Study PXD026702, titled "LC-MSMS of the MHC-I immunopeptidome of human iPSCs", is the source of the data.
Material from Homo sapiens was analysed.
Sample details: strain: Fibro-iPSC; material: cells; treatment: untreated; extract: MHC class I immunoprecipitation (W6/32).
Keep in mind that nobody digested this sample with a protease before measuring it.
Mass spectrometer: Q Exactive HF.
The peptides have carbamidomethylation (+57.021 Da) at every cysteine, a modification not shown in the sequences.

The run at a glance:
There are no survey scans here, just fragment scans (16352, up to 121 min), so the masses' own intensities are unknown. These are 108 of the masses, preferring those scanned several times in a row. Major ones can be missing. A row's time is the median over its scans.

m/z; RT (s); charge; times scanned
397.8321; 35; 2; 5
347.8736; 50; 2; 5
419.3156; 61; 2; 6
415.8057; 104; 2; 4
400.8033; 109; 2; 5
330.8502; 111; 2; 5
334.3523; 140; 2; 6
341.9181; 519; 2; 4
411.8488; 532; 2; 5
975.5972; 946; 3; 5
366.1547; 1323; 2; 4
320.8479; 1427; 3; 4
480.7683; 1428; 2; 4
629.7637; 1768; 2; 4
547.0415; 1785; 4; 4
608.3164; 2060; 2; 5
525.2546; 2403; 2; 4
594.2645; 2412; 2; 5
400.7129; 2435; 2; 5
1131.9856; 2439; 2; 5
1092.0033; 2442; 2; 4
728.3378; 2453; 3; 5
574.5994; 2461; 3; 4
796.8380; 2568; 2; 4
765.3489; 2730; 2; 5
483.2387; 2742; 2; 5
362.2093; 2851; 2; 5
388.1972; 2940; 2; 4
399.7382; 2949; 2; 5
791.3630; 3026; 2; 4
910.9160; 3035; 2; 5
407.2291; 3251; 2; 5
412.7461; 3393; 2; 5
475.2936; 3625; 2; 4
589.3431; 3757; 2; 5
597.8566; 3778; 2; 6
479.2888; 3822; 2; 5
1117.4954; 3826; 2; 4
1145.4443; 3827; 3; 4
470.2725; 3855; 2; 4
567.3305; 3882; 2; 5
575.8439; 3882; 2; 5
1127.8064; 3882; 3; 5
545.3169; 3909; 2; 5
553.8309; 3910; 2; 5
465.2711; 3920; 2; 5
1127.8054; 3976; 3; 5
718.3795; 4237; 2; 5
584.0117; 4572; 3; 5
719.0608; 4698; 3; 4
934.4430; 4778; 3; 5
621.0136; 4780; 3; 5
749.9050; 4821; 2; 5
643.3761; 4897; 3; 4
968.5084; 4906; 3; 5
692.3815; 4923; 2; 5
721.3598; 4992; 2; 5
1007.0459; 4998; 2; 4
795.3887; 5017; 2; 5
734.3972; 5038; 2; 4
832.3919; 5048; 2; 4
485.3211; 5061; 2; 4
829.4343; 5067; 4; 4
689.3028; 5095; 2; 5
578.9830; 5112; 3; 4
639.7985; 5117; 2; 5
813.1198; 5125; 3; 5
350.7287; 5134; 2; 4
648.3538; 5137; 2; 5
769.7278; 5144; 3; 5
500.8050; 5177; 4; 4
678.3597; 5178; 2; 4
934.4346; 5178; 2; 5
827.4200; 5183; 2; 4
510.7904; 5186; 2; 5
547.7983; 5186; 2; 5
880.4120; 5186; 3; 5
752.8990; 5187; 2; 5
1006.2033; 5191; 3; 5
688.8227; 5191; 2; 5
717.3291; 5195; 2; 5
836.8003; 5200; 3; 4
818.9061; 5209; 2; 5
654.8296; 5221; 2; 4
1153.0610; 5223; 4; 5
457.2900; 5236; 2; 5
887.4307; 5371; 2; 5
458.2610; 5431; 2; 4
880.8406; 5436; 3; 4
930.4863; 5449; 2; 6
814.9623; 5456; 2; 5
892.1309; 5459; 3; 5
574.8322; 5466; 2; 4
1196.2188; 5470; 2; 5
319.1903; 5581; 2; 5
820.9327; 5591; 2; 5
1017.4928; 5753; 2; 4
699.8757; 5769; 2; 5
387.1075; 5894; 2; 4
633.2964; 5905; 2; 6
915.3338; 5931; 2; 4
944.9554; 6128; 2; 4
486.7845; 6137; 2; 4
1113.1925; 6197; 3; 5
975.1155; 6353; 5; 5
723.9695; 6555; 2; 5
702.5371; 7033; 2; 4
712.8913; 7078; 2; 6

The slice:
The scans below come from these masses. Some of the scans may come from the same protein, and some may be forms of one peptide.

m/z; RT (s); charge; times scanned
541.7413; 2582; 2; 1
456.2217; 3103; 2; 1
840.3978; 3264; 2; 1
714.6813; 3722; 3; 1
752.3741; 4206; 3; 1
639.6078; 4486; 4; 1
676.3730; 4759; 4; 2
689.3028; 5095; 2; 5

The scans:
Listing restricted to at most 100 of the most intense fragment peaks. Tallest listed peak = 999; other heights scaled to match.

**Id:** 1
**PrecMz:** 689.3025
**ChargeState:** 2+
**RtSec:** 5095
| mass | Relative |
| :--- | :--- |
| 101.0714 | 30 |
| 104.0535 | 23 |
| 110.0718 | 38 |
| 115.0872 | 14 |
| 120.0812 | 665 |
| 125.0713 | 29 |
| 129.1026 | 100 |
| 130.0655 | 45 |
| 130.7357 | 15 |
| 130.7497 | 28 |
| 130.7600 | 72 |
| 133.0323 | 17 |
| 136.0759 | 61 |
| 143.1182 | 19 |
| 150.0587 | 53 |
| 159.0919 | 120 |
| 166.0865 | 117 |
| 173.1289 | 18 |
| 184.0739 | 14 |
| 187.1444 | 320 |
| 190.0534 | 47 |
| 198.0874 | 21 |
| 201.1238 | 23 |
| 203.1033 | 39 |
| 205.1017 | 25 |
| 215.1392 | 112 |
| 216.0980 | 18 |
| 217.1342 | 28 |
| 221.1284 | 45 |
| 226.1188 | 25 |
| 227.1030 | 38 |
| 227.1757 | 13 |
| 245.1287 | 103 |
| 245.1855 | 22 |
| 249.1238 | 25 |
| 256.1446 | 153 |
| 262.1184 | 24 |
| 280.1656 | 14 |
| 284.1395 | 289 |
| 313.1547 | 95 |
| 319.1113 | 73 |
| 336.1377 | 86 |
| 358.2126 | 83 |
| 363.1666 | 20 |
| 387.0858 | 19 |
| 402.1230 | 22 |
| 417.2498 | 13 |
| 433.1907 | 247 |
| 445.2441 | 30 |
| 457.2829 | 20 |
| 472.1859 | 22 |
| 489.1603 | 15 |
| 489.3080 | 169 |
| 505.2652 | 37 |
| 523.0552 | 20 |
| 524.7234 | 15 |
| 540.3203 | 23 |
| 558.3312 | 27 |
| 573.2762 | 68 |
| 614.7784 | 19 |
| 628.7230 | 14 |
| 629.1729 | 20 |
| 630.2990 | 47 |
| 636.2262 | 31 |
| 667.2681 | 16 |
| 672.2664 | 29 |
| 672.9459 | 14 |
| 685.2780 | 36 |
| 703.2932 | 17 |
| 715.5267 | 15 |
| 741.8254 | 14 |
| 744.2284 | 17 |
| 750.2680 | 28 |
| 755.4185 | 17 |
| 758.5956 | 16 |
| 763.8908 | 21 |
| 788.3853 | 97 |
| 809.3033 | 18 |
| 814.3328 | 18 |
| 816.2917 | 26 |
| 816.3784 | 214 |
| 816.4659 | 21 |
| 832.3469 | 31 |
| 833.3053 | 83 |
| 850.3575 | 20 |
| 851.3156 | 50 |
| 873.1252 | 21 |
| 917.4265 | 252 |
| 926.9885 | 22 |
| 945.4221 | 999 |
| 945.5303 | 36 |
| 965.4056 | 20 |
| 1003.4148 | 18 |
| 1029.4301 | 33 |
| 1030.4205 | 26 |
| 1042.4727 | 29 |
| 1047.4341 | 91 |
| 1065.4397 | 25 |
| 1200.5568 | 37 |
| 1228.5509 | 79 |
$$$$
What each peak is:
- Imm-M, 104.0535
- y1, 150.0587
- Imm-W, 159.0919
- y2, 336.1377
- y3, 433.1907
- b4, 573.2762
- b9(2+), 614.7784
- b5, 630.2990
- a6, 788.3853
- b6, 816.3784
- a7, 917.4265
- b7, 945.4221
- b8, 1042.4727
- a9, 1200.5568
- b9, 1228.5509
Top candidate: RTWEGWEPWM
Posterior probability: 90%

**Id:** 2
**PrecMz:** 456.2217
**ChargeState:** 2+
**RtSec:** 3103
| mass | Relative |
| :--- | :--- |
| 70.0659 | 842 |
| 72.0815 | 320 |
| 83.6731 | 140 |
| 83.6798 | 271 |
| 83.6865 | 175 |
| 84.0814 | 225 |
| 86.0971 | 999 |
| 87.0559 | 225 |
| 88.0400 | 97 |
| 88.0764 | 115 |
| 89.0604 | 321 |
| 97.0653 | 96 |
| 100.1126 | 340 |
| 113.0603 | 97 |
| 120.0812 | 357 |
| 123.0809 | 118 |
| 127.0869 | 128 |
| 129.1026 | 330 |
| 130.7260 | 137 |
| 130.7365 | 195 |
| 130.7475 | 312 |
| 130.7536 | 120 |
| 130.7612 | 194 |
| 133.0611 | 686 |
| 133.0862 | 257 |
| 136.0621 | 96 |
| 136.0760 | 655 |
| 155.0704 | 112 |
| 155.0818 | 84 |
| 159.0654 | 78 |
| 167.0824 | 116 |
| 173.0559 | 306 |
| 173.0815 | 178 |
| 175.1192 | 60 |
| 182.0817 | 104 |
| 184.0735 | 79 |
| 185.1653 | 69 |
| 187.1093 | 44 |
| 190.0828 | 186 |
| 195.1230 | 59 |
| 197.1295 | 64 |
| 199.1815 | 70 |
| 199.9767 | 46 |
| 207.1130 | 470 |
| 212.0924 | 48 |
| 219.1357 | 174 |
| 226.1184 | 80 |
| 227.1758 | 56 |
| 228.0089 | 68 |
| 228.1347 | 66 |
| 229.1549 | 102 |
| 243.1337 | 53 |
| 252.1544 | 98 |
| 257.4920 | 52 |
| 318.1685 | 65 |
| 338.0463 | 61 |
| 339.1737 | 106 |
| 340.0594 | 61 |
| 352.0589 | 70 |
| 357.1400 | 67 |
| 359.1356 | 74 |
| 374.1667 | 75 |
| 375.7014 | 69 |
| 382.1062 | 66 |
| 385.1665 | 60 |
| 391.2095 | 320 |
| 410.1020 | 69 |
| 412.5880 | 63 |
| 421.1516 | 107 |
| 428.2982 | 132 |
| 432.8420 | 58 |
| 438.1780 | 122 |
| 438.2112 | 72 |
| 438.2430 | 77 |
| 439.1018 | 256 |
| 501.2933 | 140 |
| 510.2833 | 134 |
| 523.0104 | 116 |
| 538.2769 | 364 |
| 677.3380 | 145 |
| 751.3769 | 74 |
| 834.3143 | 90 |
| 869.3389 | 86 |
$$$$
What each peak is:
- Imm-P, 70.0659
- Imm-N, 87.0559
- Imm-F, 120.0812
- y1, 133.0611
- y2-NH3, 173.0559
- y2, 190.0828
- a2, 207.1130
- b5(2+), 318.1685
- y6(2+), 339.1737
- y4-NH3, 357.1400
- y4, 374.1667
- b3, 391.2095
- a4, 510.2833
- b4, 538.2769
- y6, 677.3380
Top candidate: SFRFPSGN
Posterior probability: 99%

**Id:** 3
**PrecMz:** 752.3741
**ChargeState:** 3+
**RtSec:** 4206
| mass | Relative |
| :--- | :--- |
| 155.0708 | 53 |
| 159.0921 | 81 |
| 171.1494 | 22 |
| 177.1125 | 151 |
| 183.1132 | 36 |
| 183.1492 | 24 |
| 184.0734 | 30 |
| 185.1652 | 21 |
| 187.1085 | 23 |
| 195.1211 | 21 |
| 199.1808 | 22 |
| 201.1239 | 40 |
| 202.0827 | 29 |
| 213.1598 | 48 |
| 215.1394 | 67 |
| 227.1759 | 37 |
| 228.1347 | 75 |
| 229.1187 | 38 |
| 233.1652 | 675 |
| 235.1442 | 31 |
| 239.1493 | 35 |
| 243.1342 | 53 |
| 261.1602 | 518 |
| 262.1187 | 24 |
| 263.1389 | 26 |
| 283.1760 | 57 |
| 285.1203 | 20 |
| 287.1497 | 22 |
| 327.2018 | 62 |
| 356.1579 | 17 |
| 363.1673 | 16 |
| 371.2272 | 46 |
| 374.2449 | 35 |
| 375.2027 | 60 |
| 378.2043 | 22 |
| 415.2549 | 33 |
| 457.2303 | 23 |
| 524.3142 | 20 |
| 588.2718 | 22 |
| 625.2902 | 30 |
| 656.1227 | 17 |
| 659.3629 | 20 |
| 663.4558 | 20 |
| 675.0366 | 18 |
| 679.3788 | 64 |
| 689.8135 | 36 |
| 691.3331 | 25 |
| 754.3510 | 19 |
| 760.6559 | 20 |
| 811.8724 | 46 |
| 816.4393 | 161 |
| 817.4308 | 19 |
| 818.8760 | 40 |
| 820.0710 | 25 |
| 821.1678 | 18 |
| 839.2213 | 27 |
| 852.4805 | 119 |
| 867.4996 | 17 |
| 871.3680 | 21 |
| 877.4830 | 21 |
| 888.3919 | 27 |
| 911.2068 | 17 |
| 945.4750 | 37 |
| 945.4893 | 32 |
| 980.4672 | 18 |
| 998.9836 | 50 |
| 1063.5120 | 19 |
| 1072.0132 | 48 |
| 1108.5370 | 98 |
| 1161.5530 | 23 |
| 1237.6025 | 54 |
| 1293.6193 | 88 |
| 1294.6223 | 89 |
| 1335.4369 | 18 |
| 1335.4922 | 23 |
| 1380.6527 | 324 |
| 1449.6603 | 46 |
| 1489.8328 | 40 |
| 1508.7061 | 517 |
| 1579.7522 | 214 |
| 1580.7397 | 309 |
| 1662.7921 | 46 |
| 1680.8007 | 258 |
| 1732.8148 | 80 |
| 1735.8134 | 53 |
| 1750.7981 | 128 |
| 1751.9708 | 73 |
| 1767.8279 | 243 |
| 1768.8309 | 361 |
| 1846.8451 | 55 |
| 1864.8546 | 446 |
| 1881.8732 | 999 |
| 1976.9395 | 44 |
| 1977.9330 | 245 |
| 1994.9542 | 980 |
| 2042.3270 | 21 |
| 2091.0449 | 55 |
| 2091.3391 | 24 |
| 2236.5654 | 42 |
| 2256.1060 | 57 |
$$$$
What each peak is:
- NS-H2O internal, 184.0734
- VE-CO internal, 201.1239
- NS internal, 202.0827
- LN internal, 228.1347
- VE internal, 229.1187
- a2, 233.1652
- YV-CO internal, 235.1442
- y2-H2O, 243.1342
- b2, 261.1602
- YV internal, 263.1389
- b3, 374.2449
- FLN internal, 375.2027
- HRY internal, 457.2303
- y5, 679.3788
- y6, 816.4393
- y7, 945.4750
- y8, 1108.5370
- y9-H2O, 1161.5530
- y11, 1293.6193
- y11 isotope, 1294.6223
- y12, 1380.6527
- y14, 1508.7061
- y15, 1579.7522
- y16-H2O, 1662.7921
- y16, 1680.8007
- b17, 1732.8148
- y17-NH3, 1750.7981
- y17, 1767.8279
- y17 isotope, 1768.8309
- y18-NH3, 1864.8546
- y18, 1881.8732
- b19-H2O, 1976.9395
- b19-NH3, 1977.9330
- b19, 1994.9542
Top candidate: LFLNSTAGASGGAYEHRYVEL
Posterior probability: 99%

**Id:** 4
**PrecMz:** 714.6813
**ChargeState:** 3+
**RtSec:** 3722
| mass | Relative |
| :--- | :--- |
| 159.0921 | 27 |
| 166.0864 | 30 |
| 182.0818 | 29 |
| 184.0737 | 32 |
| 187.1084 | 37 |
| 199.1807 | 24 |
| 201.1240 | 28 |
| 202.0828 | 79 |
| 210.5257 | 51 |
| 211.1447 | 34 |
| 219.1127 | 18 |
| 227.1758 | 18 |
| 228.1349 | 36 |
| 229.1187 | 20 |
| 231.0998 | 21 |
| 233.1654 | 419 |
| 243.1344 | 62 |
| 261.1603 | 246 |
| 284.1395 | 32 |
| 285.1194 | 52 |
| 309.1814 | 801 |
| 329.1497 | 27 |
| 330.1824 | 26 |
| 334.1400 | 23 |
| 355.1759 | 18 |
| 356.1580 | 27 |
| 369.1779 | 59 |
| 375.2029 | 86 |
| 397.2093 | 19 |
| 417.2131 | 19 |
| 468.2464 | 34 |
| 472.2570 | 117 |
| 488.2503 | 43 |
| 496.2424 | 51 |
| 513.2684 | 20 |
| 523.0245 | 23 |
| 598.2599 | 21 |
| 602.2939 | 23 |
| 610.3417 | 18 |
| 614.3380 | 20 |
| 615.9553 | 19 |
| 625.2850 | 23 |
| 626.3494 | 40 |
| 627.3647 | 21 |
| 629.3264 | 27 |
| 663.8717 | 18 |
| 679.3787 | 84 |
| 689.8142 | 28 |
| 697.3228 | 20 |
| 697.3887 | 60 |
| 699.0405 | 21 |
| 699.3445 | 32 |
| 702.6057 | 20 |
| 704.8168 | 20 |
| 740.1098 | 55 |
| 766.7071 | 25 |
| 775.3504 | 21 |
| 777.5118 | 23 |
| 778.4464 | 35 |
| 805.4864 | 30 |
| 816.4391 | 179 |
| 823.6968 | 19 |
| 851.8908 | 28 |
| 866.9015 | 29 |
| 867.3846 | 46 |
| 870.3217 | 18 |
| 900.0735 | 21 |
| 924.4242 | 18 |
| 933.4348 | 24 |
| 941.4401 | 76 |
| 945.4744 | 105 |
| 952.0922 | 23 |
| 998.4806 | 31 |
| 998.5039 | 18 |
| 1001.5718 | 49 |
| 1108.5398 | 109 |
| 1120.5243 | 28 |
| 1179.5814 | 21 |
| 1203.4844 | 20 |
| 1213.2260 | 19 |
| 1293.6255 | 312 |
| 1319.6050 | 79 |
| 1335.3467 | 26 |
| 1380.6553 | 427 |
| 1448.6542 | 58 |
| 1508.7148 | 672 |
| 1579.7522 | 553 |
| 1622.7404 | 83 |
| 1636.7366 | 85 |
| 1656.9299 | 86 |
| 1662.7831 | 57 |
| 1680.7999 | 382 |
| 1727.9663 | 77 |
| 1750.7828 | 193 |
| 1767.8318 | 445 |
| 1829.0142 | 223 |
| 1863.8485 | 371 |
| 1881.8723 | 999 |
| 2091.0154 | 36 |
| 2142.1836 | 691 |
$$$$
Against scan 3, the neutral mass is about 113.08 Da lighter. The peaks in common include scan 3's y7, y8, y11, y12, y14, y15, y16 and y17. Shifted by that mass: scan 3's b3 to 261.1603 (b2 here).
What each peak is:
- NS-H2O internal, 184.0737
- VE-CO internal, 201.1240
- NS internal, 202.0828
- LN internal, 228.1349
- VE internal, 229.1187
- a2, 233.1654
- y2-H2O, 243.1344
- b2, 261.1603
- b3, 375.2029
- y5, 679.3787
- y6, 816.4391
- b18(2+), 941.4401
- y7, 945.4744
- y8, 1108.5398
- y9, 1179.5814
- y11, 1293.6255
- y12, 1380.6553
- y14, 1508.7148
- y15, 1579.7522
- y16-H2O, 1662.7831
- y16, 1680.7999
- y17, 1767.8318
Top candidate: FLNSTAGASGGAYEHRYVEL
Posterior probability: 99%

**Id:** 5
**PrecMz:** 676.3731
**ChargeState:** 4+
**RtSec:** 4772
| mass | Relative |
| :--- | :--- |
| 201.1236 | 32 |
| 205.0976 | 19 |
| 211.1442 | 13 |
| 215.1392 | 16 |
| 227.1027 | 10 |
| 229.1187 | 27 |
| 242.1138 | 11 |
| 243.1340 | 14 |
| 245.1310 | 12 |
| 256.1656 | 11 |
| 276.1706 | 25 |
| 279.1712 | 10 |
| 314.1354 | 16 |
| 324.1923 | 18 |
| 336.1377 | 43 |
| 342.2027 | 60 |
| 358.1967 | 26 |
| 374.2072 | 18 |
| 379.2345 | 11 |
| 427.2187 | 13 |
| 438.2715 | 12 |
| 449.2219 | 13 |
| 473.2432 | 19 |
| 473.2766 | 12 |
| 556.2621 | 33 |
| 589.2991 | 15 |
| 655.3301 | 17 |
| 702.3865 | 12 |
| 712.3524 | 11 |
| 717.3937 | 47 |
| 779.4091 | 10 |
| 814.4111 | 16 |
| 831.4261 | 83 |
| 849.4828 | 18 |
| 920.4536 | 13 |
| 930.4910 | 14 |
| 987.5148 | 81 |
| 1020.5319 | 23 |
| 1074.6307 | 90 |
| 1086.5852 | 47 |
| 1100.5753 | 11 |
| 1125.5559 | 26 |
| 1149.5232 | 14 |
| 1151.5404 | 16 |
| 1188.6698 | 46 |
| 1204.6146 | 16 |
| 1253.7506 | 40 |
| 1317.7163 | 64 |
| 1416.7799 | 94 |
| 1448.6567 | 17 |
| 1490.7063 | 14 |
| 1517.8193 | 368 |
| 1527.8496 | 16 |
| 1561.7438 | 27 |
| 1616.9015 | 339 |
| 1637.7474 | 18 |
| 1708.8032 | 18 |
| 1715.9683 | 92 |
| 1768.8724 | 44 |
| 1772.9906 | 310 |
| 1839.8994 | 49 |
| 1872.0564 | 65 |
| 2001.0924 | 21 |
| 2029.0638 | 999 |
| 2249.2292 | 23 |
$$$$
What each peak is:
- VT internal, 201.1236
- LT internal, 215.1392
- EV internal, 229.1187
- EI internal, 243.1340
- VGV internal, 256.1656
- b2, 276.1706
- PSE internal, 314.1354
- IEV-H2O internal, 324.1923
- IEV internal, 342.2027
- PSEI internal, 427.2187
- PSEIE internal, 556.2621
- b5, 589.2991
- PSEIEV internal, 655.3301
- b6, 702.3865
- b7, 831.4261
- y7, 849.4828
- b8, 930.4910
- b9, 987.5148
- y9, 1074.6307
- b10, 1086.5852
- y10, 1188.6698
- y11, 1317.7163
- y12, 1416.7799
- y13, 1517.8193
- y14, 1616.9015
- y15, 1715.9683
- y16, 1772.9906
- y17, 1872.0564
Top candidate: FKPSEIEVGVVTVENPKFRILTEA
Posterior probability: 99%

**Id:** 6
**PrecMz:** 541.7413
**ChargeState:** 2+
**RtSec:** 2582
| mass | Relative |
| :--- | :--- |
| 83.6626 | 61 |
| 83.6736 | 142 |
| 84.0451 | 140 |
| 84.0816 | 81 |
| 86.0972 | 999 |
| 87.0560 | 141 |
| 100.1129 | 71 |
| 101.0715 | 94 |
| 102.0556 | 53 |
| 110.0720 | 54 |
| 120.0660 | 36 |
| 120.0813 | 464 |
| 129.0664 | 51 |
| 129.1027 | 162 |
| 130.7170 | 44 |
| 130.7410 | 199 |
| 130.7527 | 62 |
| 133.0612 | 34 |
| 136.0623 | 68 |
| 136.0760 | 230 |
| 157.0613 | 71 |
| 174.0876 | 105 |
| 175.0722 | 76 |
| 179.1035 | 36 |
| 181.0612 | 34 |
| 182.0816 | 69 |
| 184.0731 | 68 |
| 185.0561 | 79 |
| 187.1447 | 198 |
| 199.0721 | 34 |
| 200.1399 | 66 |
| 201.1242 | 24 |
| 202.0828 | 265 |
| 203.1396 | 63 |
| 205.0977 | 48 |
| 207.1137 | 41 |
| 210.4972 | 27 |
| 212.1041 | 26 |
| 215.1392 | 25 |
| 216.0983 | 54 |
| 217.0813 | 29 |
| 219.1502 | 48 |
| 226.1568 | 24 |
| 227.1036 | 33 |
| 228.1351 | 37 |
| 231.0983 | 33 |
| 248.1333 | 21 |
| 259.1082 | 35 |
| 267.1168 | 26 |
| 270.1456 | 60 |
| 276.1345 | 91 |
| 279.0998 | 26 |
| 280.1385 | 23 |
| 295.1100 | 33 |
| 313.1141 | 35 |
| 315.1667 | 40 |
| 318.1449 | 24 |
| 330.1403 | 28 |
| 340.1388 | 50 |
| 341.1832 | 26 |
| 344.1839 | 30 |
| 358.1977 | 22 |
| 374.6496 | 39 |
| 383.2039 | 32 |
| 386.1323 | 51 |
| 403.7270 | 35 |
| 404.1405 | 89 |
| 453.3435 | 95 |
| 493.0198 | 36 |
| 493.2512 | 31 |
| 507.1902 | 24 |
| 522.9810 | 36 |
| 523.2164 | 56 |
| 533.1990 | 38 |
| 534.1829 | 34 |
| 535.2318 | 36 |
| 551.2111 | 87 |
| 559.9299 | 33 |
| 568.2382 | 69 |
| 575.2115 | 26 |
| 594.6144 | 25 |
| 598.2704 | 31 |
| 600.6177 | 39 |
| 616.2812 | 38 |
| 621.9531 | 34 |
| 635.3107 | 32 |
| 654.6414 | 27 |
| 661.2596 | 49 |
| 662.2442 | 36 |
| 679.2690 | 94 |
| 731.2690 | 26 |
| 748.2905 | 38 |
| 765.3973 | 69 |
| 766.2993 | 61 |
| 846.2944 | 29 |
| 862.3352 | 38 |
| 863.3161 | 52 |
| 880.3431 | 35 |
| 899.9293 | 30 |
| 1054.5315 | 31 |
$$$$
What each peak is:
- Imm-Q-NH3, 84.0451
- Imm-L/I, 86.0972
- a1, 87.0560
- Imm-Q, 101.0715
- Imm-F, 120.0813
- SS-H2O internal, 157.0613
- a2, 174.0876
- SS internal, 175.0722
- b2-H2O, 184.0731
- b2-NH3, 185.0561
- NI-CO internal, 200.1399
- b2, 202.0828
- y2, 203.1396
- QS internal, 216.0983
- NI internal, 228.1351
- FQ internal, 276.1345
- SNI internal, 315.1667
- QSN internal, 330.1403
- b4-H2O, 386.1323
- b4, 404.1405
- a5, 523.2164
- b5-H2O, 533.1990
- b5-NH3, 534.1829
- b5, 551.2111
- b6-H2O, 661.2596
- b6-NH3, 662.2442
- b6, 679.2690
- b7-H2O, 748.2905
- b7, 766.2993
- b8-H2O, 862.3352
- b8-NH3, 863.3161
- b8, 880.3431
Top candidate: NSSDFQSNIA
Posterior probability: 99%

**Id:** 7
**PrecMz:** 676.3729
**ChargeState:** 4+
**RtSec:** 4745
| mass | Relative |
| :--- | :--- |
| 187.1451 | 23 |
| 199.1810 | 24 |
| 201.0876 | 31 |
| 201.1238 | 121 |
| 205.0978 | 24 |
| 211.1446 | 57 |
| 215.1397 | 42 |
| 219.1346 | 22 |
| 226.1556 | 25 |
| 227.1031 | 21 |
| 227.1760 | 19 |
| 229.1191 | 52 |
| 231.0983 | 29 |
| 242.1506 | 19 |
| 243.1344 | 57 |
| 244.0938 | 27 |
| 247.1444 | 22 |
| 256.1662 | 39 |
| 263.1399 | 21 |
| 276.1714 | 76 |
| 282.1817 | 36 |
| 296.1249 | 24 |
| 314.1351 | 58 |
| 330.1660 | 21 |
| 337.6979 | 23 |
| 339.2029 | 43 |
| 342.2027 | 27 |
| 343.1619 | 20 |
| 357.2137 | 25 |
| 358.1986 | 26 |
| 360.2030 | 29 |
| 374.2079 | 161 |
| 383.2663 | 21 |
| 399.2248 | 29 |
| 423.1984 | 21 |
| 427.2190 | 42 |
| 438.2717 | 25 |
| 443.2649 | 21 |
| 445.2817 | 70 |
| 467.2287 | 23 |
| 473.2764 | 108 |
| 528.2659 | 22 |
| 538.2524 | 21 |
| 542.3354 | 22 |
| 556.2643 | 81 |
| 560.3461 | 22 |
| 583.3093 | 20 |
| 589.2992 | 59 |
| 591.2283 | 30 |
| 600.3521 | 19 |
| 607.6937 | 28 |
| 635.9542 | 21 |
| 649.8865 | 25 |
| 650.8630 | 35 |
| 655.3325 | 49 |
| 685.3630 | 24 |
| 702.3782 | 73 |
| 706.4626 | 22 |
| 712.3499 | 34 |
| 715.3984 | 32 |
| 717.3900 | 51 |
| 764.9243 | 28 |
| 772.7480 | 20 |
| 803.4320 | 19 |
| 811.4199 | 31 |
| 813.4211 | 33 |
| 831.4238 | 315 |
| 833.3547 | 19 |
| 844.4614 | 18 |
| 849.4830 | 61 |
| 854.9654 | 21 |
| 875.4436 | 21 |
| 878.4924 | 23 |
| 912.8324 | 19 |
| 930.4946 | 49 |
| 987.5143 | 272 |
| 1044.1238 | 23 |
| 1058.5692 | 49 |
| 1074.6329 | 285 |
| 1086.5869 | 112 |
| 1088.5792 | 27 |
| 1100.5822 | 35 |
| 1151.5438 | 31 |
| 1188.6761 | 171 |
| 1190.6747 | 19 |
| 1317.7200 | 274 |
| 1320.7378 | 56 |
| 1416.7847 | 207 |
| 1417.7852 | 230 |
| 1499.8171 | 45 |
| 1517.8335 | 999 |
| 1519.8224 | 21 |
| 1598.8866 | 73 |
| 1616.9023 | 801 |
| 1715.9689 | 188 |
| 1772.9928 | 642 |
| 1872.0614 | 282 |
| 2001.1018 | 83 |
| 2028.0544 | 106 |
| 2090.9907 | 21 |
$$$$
Same precursor as scan 5 and at about the same time. Shared peaks include scan 5's y10, y11, y12, y13, y14, y15, y16 and y17.
What each peak is:
- LT-CO internal, 187.1451
- IL-CO internal, 199.1810
- y2-H2O, 201.0876
- VT internal, 201.1238
- LT internal, 215.1397
- KP internal, 226.1556
- IL internal, 227.1760
- EV internal, 229.1191
- TE internal, 231.0983
- EI internal, 243.1344
- EN internal, 244.0938
- VGV internal, 256.1662
- b2, 276.1714
- PSE-H2O internal, 296.1249
- PSE internal, 314.1351
- SEI internal, 330.1660
- IEV internal, 342.2027
- VEN internal, 343.1619
- GVVT internal, 357.2137
- IEVG internal, 399.2248
- PSEI internal, 427.2190
- PSEIE internal, 556.2643
- b5, 589.2992
- PSEIEV internal, 655.3325
- b6-NH3, 685.3630
- b6, 702.3782
- a7, 803.4320
- b7-H2O, 813.4211
- b7, 831.4238
- y7, 849.4830
- y16-NH3(2+), 878.4924
- b8, 930.4946
- b9, 987.5143
- y9, 1074.6329
- b10, 1086.5869
- y10, 1188.6761
- y11, 1317.7200
- y12, 1416.7847
- y12 isotope, 1417.7852
- y13-H2O, 1499.8171
- y13, 1517.8335
- y14-H2O, 1598.8866
- y14, 1616.9023
- y15, 1715.9689
- y16, 1772.9928
- y17, 1872.0614
Top candidate: FKPSEIEVGVVTVENPKFRILTEA
Posterior probability: 99%

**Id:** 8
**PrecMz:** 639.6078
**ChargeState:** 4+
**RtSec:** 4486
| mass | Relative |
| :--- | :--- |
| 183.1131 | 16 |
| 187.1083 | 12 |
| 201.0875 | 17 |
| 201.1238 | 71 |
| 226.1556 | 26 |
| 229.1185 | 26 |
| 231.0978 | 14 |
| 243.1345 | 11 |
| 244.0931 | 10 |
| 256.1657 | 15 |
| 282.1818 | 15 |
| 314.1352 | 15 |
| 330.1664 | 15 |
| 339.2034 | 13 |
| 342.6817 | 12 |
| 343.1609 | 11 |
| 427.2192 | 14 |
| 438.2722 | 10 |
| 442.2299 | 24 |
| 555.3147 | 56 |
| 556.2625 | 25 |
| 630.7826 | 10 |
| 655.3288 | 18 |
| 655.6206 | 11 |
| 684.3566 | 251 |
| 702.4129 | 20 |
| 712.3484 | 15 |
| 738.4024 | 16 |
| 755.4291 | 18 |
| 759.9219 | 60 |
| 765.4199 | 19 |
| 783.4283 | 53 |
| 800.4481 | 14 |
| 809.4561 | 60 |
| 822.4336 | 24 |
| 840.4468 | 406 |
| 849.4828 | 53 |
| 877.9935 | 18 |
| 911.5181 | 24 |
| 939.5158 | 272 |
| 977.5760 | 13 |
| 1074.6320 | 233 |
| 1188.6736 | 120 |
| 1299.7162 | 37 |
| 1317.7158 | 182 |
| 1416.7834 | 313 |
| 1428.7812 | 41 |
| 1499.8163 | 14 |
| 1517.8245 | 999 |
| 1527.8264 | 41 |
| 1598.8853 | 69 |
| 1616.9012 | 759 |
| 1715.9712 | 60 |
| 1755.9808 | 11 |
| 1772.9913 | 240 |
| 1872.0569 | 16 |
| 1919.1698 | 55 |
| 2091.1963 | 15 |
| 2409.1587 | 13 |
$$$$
Relative to scan 7, the neutral mass is about 147.06 Da lighter. Recurring here: scan 7's y10, y11, y12, y13, y14, y15, y16 and y17. Moved by the same mass: scan 7's b5 to 442.2299 (b4 here), b6 to 555.3147 (b5 here), b7 to 684.3566 (b6 here), b8 to 783.4283 (b7 here), b9 to 840.4468 (b8 here).
What each peak is:
- VT-H2O internal, 183.1131
- y2-H2O, 201.0875
- VT internal, 201.1238
- b2, 226.1556
- EV internal, 229.1185
- TE internal, 231.0978
- EI internal, 243.1345
- EN internal, 244.0931
- VGV internal, 256.1657
- PSE internal, 314.1352
- SEI internal, 330.1664
- b6(2+), 342.6817
- VEN internal, 343.1609
- PSEI internal, 427.2192
- b4, 442.2299
- b5, 555.3147
- PSEIE internal, 556.2625
- PSEIEV internal, 655.3288
- b6, 684.3566
- y6, 702.4129
- a7, 755.4291
- b7-H2O, 765.4199
- b7, 783.4283
- y14-NH3(2+), 800.4481
- b8-H2O, 822.4336
- b8, 840.4468
- y7, 849.4828
- y16-H2O(2+), 877.9935
- a9, 911.5181
- b9, 939.5158
- y8, 977.5760
- y9, 1074.6320
- y10, 1188.6736
- y11-H2O, 1299.7162
- y11, 1317.7158
- y12, 1416.7834
- y13-H2O, 1499.8163
- y13, 1517.8245
- y14-H2O, 1598.8853
- y14, 1616.9012
- y15, 1715.9712
- y16, 1772.9913
- y17, 1872.0569
Top candidate: KPSEIEVGVVTVENPKFRILTEA
Posterior probability: 99%

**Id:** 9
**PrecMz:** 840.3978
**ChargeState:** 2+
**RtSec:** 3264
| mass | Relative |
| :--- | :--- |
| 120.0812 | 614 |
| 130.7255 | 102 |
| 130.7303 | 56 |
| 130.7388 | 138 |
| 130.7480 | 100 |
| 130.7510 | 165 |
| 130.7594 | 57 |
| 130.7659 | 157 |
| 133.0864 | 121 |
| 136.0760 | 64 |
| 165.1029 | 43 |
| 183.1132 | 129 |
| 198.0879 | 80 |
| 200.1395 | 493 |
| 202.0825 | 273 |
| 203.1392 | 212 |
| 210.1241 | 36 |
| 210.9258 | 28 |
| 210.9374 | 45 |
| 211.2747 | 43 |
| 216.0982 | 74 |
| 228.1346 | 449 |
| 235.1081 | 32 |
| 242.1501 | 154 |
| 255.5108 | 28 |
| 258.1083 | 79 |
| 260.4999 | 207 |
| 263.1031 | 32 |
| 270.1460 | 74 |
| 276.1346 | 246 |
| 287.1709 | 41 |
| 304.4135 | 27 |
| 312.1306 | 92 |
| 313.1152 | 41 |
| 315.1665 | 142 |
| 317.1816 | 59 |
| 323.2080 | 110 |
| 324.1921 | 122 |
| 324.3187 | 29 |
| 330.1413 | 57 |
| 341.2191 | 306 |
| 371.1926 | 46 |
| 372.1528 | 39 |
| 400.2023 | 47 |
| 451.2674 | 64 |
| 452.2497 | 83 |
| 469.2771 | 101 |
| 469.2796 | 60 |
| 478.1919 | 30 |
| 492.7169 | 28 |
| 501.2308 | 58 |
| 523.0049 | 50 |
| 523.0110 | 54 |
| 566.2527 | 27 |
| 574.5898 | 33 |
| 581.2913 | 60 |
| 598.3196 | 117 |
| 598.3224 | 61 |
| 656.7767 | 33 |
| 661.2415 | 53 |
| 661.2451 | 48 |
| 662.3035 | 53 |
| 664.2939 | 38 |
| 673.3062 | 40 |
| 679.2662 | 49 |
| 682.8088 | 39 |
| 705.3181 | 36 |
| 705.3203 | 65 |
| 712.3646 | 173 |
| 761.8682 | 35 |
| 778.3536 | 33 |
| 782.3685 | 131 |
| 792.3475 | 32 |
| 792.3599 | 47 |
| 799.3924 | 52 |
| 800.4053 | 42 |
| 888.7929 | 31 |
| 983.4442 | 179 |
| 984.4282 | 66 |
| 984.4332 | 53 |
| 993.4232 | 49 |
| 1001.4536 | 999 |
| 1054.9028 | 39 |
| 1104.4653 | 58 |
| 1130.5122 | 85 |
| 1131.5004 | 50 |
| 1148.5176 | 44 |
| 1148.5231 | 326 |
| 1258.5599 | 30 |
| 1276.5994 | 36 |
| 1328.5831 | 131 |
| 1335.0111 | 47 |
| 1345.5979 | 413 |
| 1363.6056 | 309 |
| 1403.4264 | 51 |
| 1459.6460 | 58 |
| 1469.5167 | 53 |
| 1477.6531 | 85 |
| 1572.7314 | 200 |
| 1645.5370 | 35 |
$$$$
Against scan 6, this peptide measures about 597.31 Da heavier. Recurring here: that scan's y2. Shifted by that mass: that scan's b2 to 799.3924 (b7 here), b4 to 1001.4536 (b9 here), b5 to 1148.5231 (b10 here), b7 to 1363.6056 (b12 here), b8 to 1477.6531 (b13 here).
What each peak is:
- Imm-F, 120.0812
- QS-H2O internal, 198.0879
- a2, 200.1395
- NS internal, 202.0825
- y2, 203.1392
- b2-H2O, 210.1241
- QS internal, 216.0982
- b2, 228.1346
- DF-CO internal, 235.1081
- LQ internal, 242.1501
- QE internal, 258.1083
- DF internal, 263.1031
- FQ internal, 276.1346
- QSN-H2O internal, 312.1306
- SNI internal, 315.1665
- y3, 317.1816
- b3-H2O, 323.2080
- b3-NH3, 324.1921
- QSN internal, 330.1413
- b3, 341.2191
- LQE internal, 371.1926
- QEN internal, 372.1528
- b4-H2O, 451.2674
- b4-NH3, 452.2497
- b4, 469.2771
- SDFQ internal, 478.1919
- b5-NH3, 581.2913
- b5, 598.3196
- b6, 712.3646
- b7-NH3, 782.3685
- b7, 799.3924
- b9-H2O, 983.4442
- b9-NH3, 984.4282
- b9, 1001.4536
- b10-H2O, 1130.5122
- b10-NH3, 1131.5004
- b10, 1148.5231
- b11-H2O, 1258.5599
- b12-H2O, 1345.5979
- b12, 1363.6056
- b13-H2O, 1459.6460
- b13, 1477.6531
- b14-H2O, 1572.7314
Top candidate: QVLQENSSDFQSNIA
Posterior probability: 99%

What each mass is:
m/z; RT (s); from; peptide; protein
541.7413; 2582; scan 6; NSSDFQSNIA; HNRNPH1
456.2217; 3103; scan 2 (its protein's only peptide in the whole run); SFRFPSGN; VCP (rests on one peptide)
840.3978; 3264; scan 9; QVLQENSSDFQSNIA; HNRNPH1
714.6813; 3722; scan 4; FLNSTAGASGGAYEHRYVEL; HNRNPH1
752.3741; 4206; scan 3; LFLNSTAGASGGAYEHRYVEL; HNRNPH1
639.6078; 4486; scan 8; KPSEIEVGVVTVENPKFRILTEA; PSMA6
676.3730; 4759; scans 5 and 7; FKPSEIEVGVVTVENPKFRILTEA; PSMA6
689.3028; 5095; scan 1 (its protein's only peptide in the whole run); RTWEGWEPWM; PRKDC (rests on one peptide)

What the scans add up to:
- Scans 3, 4, 6 and 9: 4 peptides of Heterogeneous nuclear ribonucleoprotein H (HNRNPH1, P31943). These scans cover residues 359-379 and 435-449 of its 449 residues.
- Scans 5, 7 and 8: 2 peptides of Proteasome subunit alpha type-6 (PSMA6, P60900). These scans cover residues 210-233 of its 246 residues.